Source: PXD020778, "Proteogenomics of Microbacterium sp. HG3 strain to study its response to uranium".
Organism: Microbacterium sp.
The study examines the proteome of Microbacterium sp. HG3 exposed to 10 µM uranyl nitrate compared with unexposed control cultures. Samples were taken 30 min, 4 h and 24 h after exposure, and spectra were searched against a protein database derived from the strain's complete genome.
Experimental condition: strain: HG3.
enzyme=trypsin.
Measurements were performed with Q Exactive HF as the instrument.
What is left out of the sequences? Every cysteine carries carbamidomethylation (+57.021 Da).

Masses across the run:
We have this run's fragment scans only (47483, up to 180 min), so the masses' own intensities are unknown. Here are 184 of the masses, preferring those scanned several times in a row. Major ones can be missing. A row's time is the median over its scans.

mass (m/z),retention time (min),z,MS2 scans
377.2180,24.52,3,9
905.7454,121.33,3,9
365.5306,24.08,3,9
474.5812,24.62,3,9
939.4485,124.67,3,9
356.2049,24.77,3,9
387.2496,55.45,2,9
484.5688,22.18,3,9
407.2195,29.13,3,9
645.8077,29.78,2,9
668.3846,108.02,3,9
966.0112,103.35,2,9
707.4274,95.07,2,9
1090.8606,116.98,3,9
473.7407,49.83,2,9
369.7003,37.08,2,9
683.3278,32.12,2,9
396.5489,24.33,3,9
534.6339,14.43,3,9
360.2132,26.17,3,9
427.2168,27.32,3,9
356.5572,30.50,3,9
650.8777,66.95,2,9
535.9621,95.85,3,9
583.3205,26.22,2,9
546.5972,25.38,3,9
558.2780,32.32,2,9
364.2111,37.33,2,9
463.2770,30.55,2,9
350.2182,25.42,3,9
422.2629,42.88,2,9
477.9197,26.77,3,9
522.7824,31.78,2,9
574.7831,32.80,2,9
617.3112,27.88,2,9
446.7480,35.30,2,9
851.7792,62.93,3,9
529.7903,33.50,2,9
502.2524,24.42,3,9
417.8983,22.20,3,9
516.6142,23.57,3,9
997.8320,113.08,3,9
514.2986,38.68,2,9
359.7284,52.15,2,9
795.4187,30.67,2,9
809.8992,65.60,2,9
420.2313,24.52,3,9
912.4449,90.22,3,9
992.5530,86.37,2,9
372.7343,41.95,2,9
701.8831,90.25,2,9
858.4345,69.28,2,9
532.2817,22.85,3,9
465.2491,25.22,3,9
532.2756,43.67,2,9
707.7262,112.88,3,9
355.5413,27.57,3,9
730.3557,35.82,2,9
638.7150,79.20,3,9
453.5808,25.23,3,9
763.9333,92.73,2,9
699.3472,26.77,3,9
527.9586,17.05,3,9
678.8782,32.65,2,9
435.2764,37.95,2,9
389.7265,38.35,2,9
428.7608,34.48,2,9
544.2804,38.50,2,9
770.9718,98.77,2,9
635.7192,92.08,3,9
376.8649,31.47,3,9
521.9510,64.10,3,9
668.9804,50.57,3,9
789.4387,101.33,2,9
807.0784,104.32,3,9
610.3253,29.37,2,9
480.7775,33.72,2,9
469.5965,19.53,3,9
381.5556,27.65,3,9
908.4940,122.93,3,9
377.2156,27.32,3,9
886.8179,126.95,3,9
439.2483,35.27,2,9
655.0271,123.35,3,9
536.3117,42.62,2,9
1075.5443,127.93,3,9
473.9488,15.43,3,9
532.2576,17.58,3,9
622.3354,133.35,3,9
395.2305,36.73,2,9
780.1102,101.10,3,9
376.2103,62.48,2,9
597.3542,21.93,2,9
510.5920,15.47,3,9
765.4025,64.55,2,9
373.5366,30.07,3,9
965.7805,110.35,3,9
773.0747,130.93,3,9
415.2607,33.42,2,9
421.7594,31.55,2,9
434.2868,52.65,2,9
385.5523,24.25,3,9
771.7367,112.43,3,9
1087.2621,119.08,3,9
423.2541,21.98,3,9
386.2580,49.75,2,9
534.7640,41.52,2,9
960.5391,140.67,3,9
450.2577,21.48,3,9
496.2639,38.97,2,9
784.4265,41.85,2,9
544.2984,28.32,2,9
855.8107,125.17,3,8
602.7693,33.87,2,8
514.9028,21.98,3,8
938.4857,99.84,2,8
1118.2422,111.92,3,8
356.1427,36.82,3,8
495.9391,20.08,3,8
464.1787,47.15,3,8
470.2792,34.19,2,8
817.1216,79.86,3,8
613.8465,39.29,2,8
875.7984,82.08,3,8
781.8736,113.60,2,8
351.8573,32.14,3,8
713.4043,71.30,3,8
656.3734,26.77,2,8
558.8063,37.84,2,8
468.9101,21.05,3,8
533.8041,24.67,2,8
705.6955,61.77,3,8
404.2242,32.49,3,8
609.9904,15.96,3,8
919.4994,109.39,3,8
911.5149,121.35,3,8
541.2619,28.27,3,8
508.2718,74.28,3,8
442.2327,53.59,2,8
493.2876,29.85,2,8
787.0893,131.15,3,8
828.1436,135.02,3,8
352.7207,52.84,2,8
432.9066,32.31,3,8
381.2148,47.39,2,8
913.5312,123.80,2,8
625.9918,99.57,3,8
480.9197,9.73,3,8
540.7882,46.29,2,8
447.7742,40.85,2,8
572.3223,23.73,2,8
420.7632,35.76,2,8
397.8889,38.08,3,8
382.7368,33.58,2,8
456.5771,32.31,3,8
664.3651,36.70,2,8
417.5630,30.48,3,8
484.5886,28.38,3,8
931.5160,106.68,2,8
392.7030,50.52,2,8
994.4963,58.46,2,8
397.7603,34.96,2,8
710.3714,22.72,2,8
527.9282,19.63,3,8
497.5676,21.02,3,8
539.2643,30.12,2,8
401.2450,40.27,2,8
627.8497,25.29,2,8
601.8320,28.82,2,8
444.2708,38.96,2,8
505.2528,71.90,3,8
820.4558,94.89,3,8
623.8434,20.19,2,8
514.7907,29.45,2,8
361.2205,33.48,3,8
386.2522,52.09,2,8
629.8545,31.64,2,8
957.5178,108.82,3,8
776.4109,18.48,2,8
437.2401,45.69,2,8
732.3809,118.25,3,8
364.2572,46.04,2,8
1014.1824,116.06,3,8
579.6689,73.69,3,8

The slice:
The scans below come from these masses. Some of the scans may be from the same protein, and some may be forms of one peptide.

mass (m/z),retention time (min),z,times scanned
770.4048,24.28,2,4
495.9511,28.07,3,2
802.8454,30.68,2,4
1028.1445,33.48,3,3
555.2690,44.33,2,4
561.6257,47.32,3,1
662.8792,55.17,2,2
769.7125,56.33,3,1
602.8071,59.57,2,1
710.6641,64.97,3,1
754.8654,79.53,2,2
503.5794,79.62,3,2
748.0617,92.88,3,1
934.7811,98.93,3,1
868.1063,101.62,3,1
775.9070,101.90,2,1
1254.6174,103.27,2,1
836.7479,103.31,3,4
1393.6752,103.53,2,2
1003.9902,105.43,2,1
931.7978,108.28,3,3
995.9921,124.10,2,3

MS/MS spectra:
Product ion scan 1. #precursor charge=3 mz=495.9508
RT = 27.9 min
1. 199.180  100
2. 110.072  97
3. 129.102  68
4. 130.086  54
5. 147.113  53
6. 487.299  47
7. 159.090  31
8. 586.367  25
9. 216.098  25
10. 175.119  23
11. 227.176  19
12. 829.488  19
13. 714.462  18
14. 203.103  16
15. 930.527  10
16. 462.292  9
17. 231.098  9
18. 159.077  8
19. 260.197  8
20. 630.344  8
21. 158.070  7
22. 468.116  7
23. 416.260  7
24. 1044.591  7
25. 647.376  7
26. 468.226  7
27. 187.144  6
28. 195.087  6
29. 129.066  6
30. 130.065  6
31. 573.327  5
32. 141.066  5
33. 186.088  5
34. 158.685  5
Peak assignments:
a2	199.18
y4	487.30
y5	586.37
y1	175.12
b2	227.18
y7	829.49
y6	714.46
y8	930.53
y11++	630.34
y3	416.26
y9	1044.59
Plausible peptides:
  LLTNNTDKVAQLR	confident
From: Bifunctional 3,4-dihydroxy-2-butanone-4-phosphate synthase/GTP cyclohydrolase II (NMQ05_12355, A0ACD4B2Z0, Microbacterium maritypicum)

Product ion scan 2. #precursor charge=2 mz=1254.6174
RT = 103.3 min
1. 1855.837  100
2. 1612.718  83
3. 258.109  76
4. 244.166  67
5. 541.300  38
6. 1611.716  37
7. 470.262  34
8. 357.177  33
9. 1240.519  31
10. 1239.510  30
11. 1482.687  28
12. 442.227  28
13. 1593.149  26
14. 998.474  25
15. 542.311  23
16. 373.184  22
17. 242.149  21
Peak assignments:
b3	258.11
y2	244.17
b6	541.30
b5	470.26
b4	357.18
y13	1482.69
y9	998.47
internal AAV	242.15
Plausible peptides:
  DAAVLALPFQPVCQPDCPGLDPK	fairly confident
From: DUF177 domain-containing protein (NMQ05_09805, A0ACD4BAP4, Microbacterium maritypicum)

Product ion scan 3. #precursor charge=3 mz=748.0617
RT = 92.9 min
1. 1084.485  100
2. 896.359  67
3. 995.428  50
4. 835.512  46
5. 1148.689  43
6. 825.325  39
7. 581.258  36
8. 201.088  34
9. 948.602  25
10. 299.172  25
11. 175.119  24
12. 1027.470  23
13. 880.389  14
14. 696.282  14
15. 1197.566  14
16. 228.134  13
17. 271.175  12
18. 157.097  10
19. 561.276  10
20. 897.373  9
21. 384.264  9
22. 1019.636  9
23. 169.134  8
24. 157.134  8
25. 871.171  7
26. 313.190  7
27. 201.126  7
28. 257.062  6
Peak assignments:
y8	896.36
y9	995.43
b9	835.51
b12	1148.69
y7	825.33
y5	581.26
internal AE	201.09
b10	948.60
y1	175.12
y6	696.28
b11	1019.64
a2	157.13
internal GAIA	313.19
Plausible peptides:
  LAGLRPVGAIAEVVAEDGSMMR	fairly confident
From: Bifunctional 3,4-dihydroxy-2-butanone-4-phosphate synthase/GTP cyclohydrolase II (NMQ05_12355, A0ACD4B2Z0, Microbacterium maritypicum)
Another precursor seems to contribute: VGAAIGFFGDAWER (2+), giving b2 157.10, b3 228.13, b4 299.17, y4 561.28, y8 1027.47, y9 1084.49, y10 1197.57

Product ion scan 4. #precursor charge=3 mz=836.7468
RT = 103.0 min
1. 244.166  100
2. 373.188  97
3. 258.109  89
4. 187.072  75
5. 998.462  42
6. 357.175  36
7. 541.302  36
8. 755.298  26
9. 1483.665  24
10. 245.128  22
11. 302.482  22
Same neutral mass as scan 2, at another charge and at about the same time. Shared peaks include that scan's b3, b4, b6, y2 and y9.
Peak assignments:
y2	244.17
internal PFQ	373.19
b3	258.11
b2	187.07
y9	998.46
b4	357.18
b6	541.30
internal PF	245.13
Plausible peptides:
  DAAVLALPFQPVCQPDCPGLDPK	fairly confident
From: DUF177 domain-containing protein (NMQ05_09805, A0ACD4BAP4, Microbacterium maritypicum)

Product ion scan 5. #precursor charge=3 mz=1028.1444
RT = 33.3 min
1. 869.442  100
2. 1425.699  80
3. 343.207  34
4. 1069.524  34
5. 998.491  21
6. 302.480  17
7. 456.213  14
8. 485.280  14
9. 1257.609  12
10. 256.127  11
Peak assignments:
y9	869.44
y15	1425.70
y3	343.21
y11	1069.52
y10	998.49
y5	485.28
y13	1257.61
internal SAP	256.13
Plausible peptides:
  NLSETQNEQSAPASEAPATSAEPTGEAAPAR	tentative

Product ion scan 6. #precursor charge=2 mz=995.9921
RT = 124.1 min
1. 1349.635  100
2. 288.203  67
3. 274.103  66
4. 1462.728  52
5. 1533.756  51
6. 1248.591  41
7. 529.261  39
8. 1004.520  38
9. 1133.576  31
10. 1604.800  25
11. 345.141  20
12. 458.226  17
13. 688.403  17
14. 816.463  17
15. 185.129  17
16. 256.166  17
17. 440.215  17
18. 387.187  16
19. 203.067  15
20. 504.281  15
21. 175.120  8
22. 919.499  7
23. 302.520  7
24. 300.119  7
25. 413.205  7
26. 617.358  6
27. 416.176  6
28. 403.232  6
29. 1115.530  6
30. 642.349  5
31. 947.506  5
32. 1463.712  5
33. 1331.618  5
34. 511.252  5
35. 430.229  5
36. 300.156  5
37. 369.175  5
Peak assignments:
y12	1349.64
y2	288.20
b3	274.10
y13	1462.73
y14	1533.76
y11	1248.59
b6	529.26
y9	1004.52
y10	1133.58
y15	1604.80
b5	458.23
y6	688.40
y7	816.46
internal AL	185.13
internal ALA	256.17
b5-H2O	440.22
b4	387.19
b2	203.07
y4	504.28
y1	175.12
y5	617.36
y3	403.23
b7	642.35
y8	947.51
y12-H2O	1331.62
b6-H2O	511.25
a5	430.23
internal DAL	300.16
b4-H2O	369.18
Plausible peptides:
  SDALAALTDEGMQALTDLR	confident

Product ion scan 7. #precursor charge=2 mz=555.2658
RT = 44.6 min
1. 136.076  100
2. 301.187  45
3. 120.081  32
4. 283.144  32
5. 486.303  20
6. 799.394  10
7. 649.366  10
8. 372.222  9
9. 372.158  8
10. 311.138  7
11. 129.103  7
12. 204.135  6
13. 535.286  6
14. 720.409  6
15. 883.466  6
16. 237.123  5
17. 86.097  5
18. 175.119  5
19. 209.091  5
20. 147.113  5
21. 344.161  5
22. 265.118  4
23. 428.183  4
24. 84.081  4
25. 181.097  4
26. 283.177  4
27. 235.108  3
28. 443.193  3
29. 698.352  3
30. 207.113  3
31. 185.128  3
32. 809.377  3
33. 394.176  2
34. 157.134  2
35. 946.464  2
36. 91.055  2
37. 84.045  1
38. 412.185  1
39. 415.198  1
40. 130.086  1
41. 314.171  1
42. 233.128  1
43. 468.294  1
Peak assignments:
immonium Y	136.08
y3	301.19
immonium F	120.08
a2	283.14
y7	799.39
y4	372.22
b2	311.14
y1-H2O	129.10
y2	204.14
y5	535.29
internal TY-CO	237.12
y1	147.11
internal TY	265.12
internal TYY	428.18
immonium K-NH3	84.08
y3-H2O	283.18
internal YA	235.11
y6	698.35
internal YA-CO	207.11
b3-H2O	394.18
y8	946.46
b3	412.19
y1-NH3	130.09
Plausible peptides:
  YFTYYAPGK	fairly confident

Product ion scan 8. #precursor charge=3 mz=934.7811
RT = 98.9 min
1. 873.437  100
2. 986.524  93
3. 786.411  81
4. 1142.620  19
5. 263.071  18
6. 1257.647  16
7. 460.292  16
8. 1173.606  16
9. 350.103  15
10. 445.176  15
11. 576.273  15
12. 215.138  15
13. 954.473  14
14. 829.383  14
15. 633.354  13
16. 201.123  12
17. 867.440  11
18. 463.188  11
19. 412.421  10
Peak assignments:
y8	873.44
y9	986.52
y7	786.41
y11	1142.62
b2	263.07
y12	1257.65
y4	460.29
b3	350.10
b4-H2O	445.18
b5	576.27
internal LT	215.14
internal SL	201.12
b4	463.19
Plausible peptides:
  M(ox)DSLLTSTYSSETLDGVLSPNDTLAR	tentative
  M(ox)DSILTSTYSSETLDGVLSPNDTLAR	tentative

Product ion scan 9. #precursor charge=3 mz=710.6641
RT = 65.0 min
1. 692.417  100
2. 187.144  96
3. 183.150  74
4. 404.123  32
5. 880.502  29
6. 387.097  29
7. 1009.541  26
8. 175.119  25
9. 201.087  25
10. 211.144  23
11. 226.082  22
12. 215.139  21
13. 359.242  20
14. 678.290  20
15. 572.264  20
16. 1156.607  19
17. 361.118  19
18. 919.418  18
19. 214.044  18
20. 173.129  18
Peak assignments:
y6	692.42
internal PL-CO	183.15
b3	404.12
y8	880.50
b3-NH3	387.10
y9	1009.54
y1	175.12
internal AE	201.09
internal PL	211.14
b2-H2O	226.08
y3	359.24
y10	1156.61
internal CAE	361.12
Plausible peptides:
  QDCPLCAEFESTPHVLAR	fairly confident

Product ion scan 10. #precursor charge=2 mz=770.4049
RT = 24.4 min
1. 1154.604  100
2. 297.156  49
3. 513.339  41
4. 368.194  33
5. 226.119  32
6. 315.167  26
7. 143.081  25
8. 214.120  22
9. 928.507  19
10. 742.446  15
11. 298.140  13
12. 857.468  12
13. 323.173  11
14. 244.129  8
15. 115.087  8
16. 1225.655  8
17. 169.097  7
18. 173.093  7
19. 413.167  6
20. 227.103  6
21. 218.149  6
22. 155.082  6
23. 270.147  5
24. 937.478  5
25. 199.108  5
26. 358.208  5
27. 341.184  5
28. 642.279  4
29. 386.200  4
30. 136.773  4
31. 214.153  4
Peak assignments:
y12	1154.60
b4-H2O	297.16
y5	513.34
b5-H2O	368.19
internal AAT-H2O	226.12
b4	315.17
b2	143.08
b3	214.12
y10	928.51
y8	742.45
internal APE	298.14
y9	857.47
internal AAT	244.13
a2	115.09
y13	1225.66
internal AP	169.10
internal AT	173.09
internal PEAD	413.17
internal PE	227.10
y2	218.15
internal AT-H2O	155.08
internal PE-CO	199.11
a5	358.21
internal ATAP	341.18
b5	386.20
Plausible peptides:
  AAATAPEADGTAPVVAK	confident

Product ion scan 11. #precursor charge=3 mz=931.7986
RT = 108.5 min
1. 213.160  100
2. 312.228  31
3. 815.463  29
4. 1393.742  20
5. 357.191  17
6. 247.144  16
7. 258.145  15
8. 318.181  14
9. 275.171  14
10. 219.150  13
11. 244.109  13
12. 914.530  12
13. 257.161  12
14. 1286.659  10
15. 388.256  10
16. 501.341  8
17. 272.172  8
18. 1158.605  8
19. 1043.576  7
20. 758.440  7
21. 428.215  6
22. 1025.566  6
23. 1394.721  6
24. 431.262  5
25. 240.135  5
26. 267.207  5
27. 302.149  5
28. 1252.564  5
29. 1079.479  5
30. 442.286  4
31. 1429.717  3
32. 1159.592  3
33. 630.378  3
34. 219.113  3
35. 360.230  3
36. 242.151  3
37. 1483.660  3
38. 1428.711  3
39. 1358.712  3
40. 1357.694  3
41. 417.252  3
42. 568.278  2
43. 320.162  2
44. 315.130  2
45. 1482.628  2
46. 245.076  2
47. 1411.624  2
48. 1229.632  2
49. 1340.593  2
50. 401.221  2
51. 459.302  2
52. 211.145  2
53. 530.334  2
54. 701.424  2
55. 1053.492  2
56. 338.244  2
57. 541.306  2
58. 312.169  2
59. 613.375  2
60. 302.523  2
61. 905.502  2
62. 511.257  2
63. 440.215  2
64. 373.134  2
Peak assignments: no assignments
Plausible peptides: unidentified

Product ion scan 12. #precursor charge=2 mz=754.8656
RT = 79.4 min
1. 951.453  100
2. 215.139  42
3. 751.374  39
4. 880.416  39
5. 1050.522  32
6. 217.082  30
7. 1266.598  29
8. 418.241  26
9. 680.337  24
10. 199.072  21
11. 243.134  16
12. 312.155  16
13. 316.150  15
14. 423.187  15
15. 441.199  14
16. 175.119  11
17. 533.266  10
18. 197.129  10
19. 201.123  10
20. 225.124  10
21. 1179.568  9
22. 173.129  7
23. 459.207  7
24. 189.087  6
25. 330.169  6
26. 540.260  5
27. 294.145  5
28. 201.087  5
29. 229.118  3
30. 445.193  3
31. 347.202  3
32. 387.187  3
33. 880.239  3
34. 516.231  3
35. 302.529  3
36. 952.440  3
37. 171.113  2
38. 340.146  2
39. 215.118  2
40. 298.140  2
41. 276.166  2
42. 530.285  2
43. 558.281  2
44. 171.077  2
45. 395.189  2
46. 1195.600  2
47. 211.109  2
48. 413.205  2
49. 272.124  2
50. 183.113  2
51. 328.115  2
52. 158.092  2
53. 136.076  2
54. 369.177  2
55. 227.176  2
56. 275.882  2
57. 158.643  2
Peak assignments:
y9	951.45
a2	215.14
y7	751.37
y8	880.42
y10	1050.52
internal SE	217.08
y12	1266.60
y4	418.24
y6	680.34
internal SE-H2O	199.07
b2	243.13
b3-H2O	312.16
internal SEV	316.15
b4-H2O	441.20
y1	175.12
y5	533.27
internal LS	201.12
b2-H2O	225.12
y11	1179.57
internal LS-CO	173.13
b4	459.21
internal SE-CO	189.09
b3	330.17
b5-H2O	540.26
internal AE	201.09
internal EV	229.12
y3	347.20
internal SEVA	387.19
internal VA	171.11
internal SEV-H2O	298.14
y2	276.17
a5	530.29
b5	558.28
internal EV-H2O	211.11
internal AEA	272.12
internal LS-H2O	183.11
y1-NH3	158.09
Plausible peptides:
  ELSEVAEAFDAATR	confident
From: biotin carboxylase (MLI01_15450, A0A4Y4B8A4, Microbacterium maritypicum)

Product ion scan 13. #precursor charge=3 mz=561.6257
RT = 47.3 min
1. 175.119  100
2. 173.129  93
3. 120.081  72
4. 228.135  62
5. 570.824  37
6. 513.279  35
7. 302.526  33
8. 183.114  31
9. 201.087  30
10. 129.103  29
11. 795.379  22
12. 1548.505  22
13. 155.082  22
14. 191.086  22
Peak assignments:
y1	175.12
immonium F	120.08
b2	228.14
y11++	570.82
y5	513.28
internal AE	201.09
internal PG	155.08
Plausible peptides:
  INAEDPGRGFLPSPGR	fairly confident
From: biotin carboxylase (MLI01_15450, A0A4Y4B8A4, Microbacterium maritypicum)

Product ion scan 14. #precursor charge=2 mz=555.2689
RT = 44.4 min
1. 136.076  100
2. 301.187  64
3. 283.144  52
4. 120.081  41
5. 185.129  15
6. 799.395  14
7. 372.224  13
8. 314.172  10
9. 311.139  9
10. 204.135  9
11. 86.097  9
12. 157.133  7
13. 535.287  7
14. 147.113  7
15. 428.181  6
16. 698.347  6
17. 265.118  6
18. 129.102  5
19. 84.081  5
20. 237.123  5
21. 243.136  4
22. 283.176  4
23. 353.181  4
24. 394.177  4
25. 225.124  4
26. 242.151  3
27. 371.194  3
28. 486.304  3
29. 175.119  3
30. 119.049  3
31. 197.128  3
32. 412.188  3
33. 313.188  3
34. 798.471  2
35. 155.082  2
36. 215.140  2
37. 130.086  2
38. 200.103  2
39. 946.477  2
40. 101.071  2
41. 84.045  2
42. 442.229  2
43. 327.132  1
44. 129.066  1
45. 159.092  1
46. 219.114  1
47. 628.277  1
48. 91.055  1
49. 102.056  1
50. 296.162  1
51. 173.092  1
The same precursor as scan 7 and at about the same time. Shared peaks include scan 7's y1, y2, y3, y4, y5, y6, y7 and y8.
Peak assignments:
immonium Y	136.08
y3	301.19
a2	283.14
immonium F	120.08
y7	799.40
y4	372.22
b2	311.14
y2	204.14
y5	535.29
y1	147.11
internal TYY	428.18
y6	698.35
internal TY	265.12
y1-H2O	129.10
immonium K-NH3	84.08
internal TY-CO	237.12
y3-H2O	283.18
b3-H2O	394.18
b3	412.19
internal PG	155.08
y1-NH3	130.09
y8	946.48
internal YY	327.13
Plausible peptides:
  YFTYYAPGK	confident

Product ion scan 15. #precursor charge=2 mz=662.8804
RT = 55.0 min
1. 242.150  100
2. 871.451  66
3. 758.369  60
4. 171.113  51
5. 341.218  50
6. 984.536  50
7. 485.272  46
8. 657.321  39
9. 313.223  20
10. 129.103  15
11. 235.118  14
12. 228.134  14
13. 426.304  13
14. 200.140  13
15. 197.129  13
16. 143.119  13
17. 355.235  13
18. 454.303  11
Peak assignments: no assignments
Plausible peptides: none found

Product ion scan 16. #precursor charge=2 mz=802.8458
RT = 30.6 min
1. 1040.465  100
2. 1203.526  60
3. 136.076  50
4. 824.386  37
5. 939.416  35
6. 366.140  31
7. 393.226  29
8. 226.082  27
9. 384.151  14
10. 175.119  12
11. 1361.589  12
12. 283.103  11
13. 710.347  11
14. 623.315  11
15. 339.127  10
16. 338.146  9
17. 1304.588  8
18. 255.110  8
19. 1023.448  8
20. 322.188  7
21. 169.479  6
Peak assignments:
y9	1040.47
y10	1203.53
immonium Y	136.08
y7	824.39
y8	939.42
y3	393.23
b2-H2O	226.08
b4-H2O	384.15
y1	175.12
y12	1361.59
b3-H2O	283.10
y6	710.35
y5	623.32
y11	1304.59
y9-NH3	1023.45
y2	322.19
Plausible peptides:
  ENGTYTDNSTEAFR	confident

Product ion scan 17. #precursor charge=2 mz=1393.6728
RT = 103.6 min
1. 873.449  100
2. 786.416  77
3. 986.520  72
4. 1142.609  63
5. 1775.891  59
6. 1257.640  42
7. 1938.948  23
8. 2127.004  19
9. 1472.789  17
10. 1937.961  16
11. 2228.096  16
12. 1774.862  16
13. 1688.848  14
Peak assignments:
y8	873.45
y7	786.42
y9	986.52
y11	1142.61
y12	1257.64
y18 13C	1938.95
y18	1937.96
y17	1774.86
Plausible peptides:
  MDSLLTSTYSSETLDGVLSPNDTLAR	tentative
  MDSILTSTYSSETLDGVLSPNDTLAR	tentative

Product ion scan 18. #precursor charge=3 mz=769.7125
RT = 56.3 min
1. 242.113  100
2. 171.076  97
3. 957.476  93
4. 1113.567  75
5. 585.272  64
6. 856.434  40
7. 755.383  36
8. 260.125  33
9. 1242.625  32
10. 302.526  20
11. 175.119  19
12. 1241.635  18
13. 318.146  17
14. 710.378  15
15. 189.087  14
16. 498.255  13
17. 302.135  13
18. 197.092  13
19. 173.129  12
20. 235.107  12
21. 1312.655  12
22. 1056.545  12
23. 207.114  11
Peak assignments:
b3-H2O	242.11
b2-H2O	171.08
y9	957.48
y11	1113.57
y5	585.27
y8	856.43
y7	755.38
b3	260.13
y1	175.12
y12	1241.64
b2	189.09
internal SVD	302.14
internal AY	235.11
y13	1312.66
y10	1056.55
internal AY-CO	207.11
Plausible peptides:
  STAYTVSVDAAQGVTTGISAHDR	confident
From: Bifunctional 3,4-dihydroxy-2-butanone-4-phosphate synthase/GTP cyclohydrolase II (NMQ05_12355, A0ACD4B2Z0, Microbacterium maritypicum)

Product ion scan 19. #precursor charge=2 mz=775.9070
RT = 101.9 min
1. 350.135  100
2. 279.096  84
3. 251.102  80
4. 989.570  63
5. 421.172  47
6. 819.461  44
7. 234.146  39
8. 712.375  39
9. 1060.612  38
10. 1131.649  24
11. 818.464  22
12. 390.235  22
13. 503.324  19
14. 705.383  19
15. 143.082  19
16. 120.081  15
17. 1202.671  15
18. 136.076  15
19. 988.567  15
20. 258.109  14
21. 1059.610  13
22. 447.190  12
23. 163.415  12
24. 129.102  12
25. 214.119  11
Peak assignments:
b3	350.14
b2	279.10
a2	251.10
b4	421.17
y2	234.15
y8	818.46
y4	390.24
y5	503.32
y7	705.38
internal AA	143.08
immonium Y	136.08
y10	988.57
y11	1059.61
y1-H2O	129.10
internal AAA	214.12
Plausible peptides:
  DYAAAAGILSDLGVSK	confident
From: Bifunctional 3,4-dihydroxy-2-butanone-4-phosphate synthase/GTP cyclohydrolase II (NMQ05_12355, A0ACD4B2Z0, Microbacterium maritypicum)

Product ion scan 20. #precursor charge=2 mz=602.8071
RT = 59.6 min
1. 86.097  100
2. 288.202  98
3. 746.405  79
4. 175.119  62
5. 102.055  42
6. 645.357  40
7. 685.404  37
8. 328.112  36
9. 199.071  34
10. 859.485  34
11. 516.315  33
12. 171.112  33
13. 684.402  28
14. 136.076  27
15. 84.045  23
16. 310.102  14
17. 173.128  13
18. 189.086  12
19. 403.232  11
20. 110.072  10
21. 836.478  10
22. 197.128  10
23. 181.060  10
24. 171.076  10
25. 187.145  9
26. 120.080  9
Peak assignments:
immonium L/I	86.10
y2	288.20
y6	746.41
y1	175.12
a1	102.06
y5	645.36
b3-H2O	328.11
b2-H2O	199.07
y7	859.49
y4	516.32
immonium E-H2O	84.05
a2	189.09
y3	403.23
Plausible peptides:
  ESELTELDLR	confident

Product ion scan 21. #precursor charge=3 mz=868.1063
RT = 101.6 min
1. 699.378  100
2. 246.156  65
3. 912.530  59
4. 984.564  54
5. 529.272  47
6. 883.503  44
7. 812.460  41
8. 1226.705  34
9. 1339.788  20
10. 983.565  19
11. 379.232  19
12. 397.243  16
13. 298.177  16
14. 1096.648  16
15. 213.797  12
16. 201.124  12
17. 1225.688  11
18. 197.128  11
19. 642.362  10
Peak assignments:
y7	699.38
y2	246.16
y5	529.27
y9	883.50
y8	812.46
internal SL	201.12
y6	642.36
Plausible peptides:
  AYSLQEEGLDTVDANLALGLPADAR	fairly confident
From: Bifunctional 3,4-dihydroxy-2-butanone-4-phosphate synthase/GTP cyclohydrolase II (NMQ05_12355, A0ACD4B2Z0, Microbacterium maritypicum)

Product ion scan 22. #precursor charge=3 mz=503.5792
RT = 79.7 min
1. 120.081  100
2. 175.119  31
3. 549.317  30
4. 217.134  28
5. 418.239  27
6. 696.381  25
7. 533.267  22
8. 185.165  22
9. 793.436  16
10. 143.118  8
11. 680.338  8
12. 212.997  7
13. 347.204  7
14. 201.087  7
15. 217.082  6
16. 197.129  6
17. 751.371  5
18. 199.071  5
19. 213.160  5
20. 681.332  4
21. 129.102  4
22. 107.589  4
The same neutral mass as scan 12, in a different charge state and at about the same time. Shared peaks include scan 12's y1, y3, y4, y5, y6 and y7.
Peak assignments:
immonium F	120.08
y1	175.12
y4	418.24
y5	533.27
y6	680.34
y3	347.20
internal AE	201.09
internal SE	217.08
y7	751.37
internal SE-H2O	199.07
y13-H2O++	681.33
Plausible peptides:
  ELSEVAEAFDAATR	fairly confident
From: biotin carboxylase (MLI01_15450, A0A4Y4B8A4, Microbacterium maritypicum)

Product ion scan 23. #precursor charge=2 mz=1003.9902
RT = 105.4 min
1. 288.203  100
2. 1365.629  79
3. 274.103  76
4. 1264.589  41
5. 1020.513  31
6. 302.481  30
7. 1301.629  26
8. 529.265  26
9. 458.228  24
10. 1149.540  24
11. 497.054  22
Against scan 6, the neutral mass is about 16.00 Da heavier. Shared peaks include scan 6's b3, b5, b6 and y2. Moved by the same mass: that scan's y9 to 1020.51, y11 to 1264.59, y12 to 1365.63.
Peak assignments:
y2	288.20
y12	1365.63
b3	274.10
y11	1264.59
y9	1020.51
y12-CH4SO	1301.63
b6	529.27
b5	458.23
y10	1149.54
Plausible peptides:
  SDALAALTDEGM(ox)QALTDLR	fairly confident

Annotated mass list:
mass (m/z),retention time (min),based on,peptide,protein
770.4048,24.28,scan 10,AAATAPEADGTAPVVAK,-
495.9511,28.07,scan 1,LLTNNTDKVAQLR,"Bifunctional 3,4-dihydroxy-2-butanone-4-phosphate synthase/GTP cyclohydrolase II (A0ACD4B2Z0)"
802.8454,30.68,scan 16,ENGTYTDNSTEAFR,-
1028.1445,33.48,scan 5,NLSETQNEQSAPASEAPATSAEPTGEAAPAR (uncertain),-
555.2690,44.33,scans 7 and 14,YFTYYAPGK,-
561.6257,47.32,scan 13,INAEDPGRGFLPSPGR,biotin carboxylase (A0A4Y4B8A4)
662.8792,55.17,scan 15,no label,-
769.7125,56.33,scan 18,STAYTVSVDAAQGVTTGISAHDR,"Bifunctional 3,4-dihydroxy-2-butanone-4-phosphate synthase/GTP cyclohydrolase II (A0ACD4B2Z0)"
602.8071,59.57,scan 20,ESELTELDLR,-
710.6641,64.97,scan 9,QDCPLCAEFESTPHVLAR,-
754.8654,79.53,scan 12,ELSEVAEAFDAATR,biotin carboxylase (A0A4Y4B8A4)
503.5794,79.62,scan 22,ELSEVAEAFDAATR,biotin carboxylase (A0A4Y4B8A4)
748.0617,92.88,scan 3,LAGLRPVGAIAEVVAEDGSMMR,"Bifunctional 3,4-dihydroxy-2-butanone-4-phosphate synthase/GTP cyclohydrolase II (A0ACD4B2Z0)"
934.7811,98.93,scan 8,M(ox)DSLLTSTYSSETLDGVLSPNDTLAR (I or L uncertain),-
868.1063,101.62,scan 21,AYSLQEEGLDTVDANLALGLPADAR,"Bifunctional 3,4-dihydroxy-2-butanone-4-phosphate synthase/GTP cyclohydrolase II (A0ACD4B2Z0)"
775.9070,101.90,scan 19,DYAAAAGILSDLGVSK,"Bifunctional 3,4-dihydroxy-2-butanone-4-phosphate synthase/GTP cyclohydrolase II (A0ACD4B2Z0)"
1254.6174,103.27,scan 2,DAAVLALPFQPVCQPDCPGLDPK,DUF177 domain-containing protein (A0ACD4BAP4)
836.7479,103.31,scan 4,DAAVLALPFQPVCQPDCPGLDPK,DUF177 domain-containing protein (A0ACD4BAP4)
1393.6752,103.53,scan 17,MDSLLTSTYSSETLDGVLSPNDTLAR (I or L uncertain),-
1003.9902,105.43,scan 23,SDALAALTDEGM(ox)QALTDLR,-
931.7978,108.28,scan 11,no label,-
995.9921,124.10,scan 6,SDALAALTDEGMQALTDLR,-

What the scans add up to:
- Scans 1, 3, 18, 19 and 21: 5 peptides of Bifunctional 3,4-dihydroxy-2-butanone-4-phosphate synthase/GTP cyclohydrolase II (NMQ05_12355, A0ACD4B2Z0, Microbacterium maritypicum). These scans cover residues 82-104, 153-174, 316-356 and 359-371 of its 422 residues.
- Scans 12, 13 and 22: 2 peptides of biotin carboxylase (MLI01_15450, A0A4Y4B8A4, Microbacterium maritypicum). These scans cover residues 181-194 and 346-361 of its 579 residues.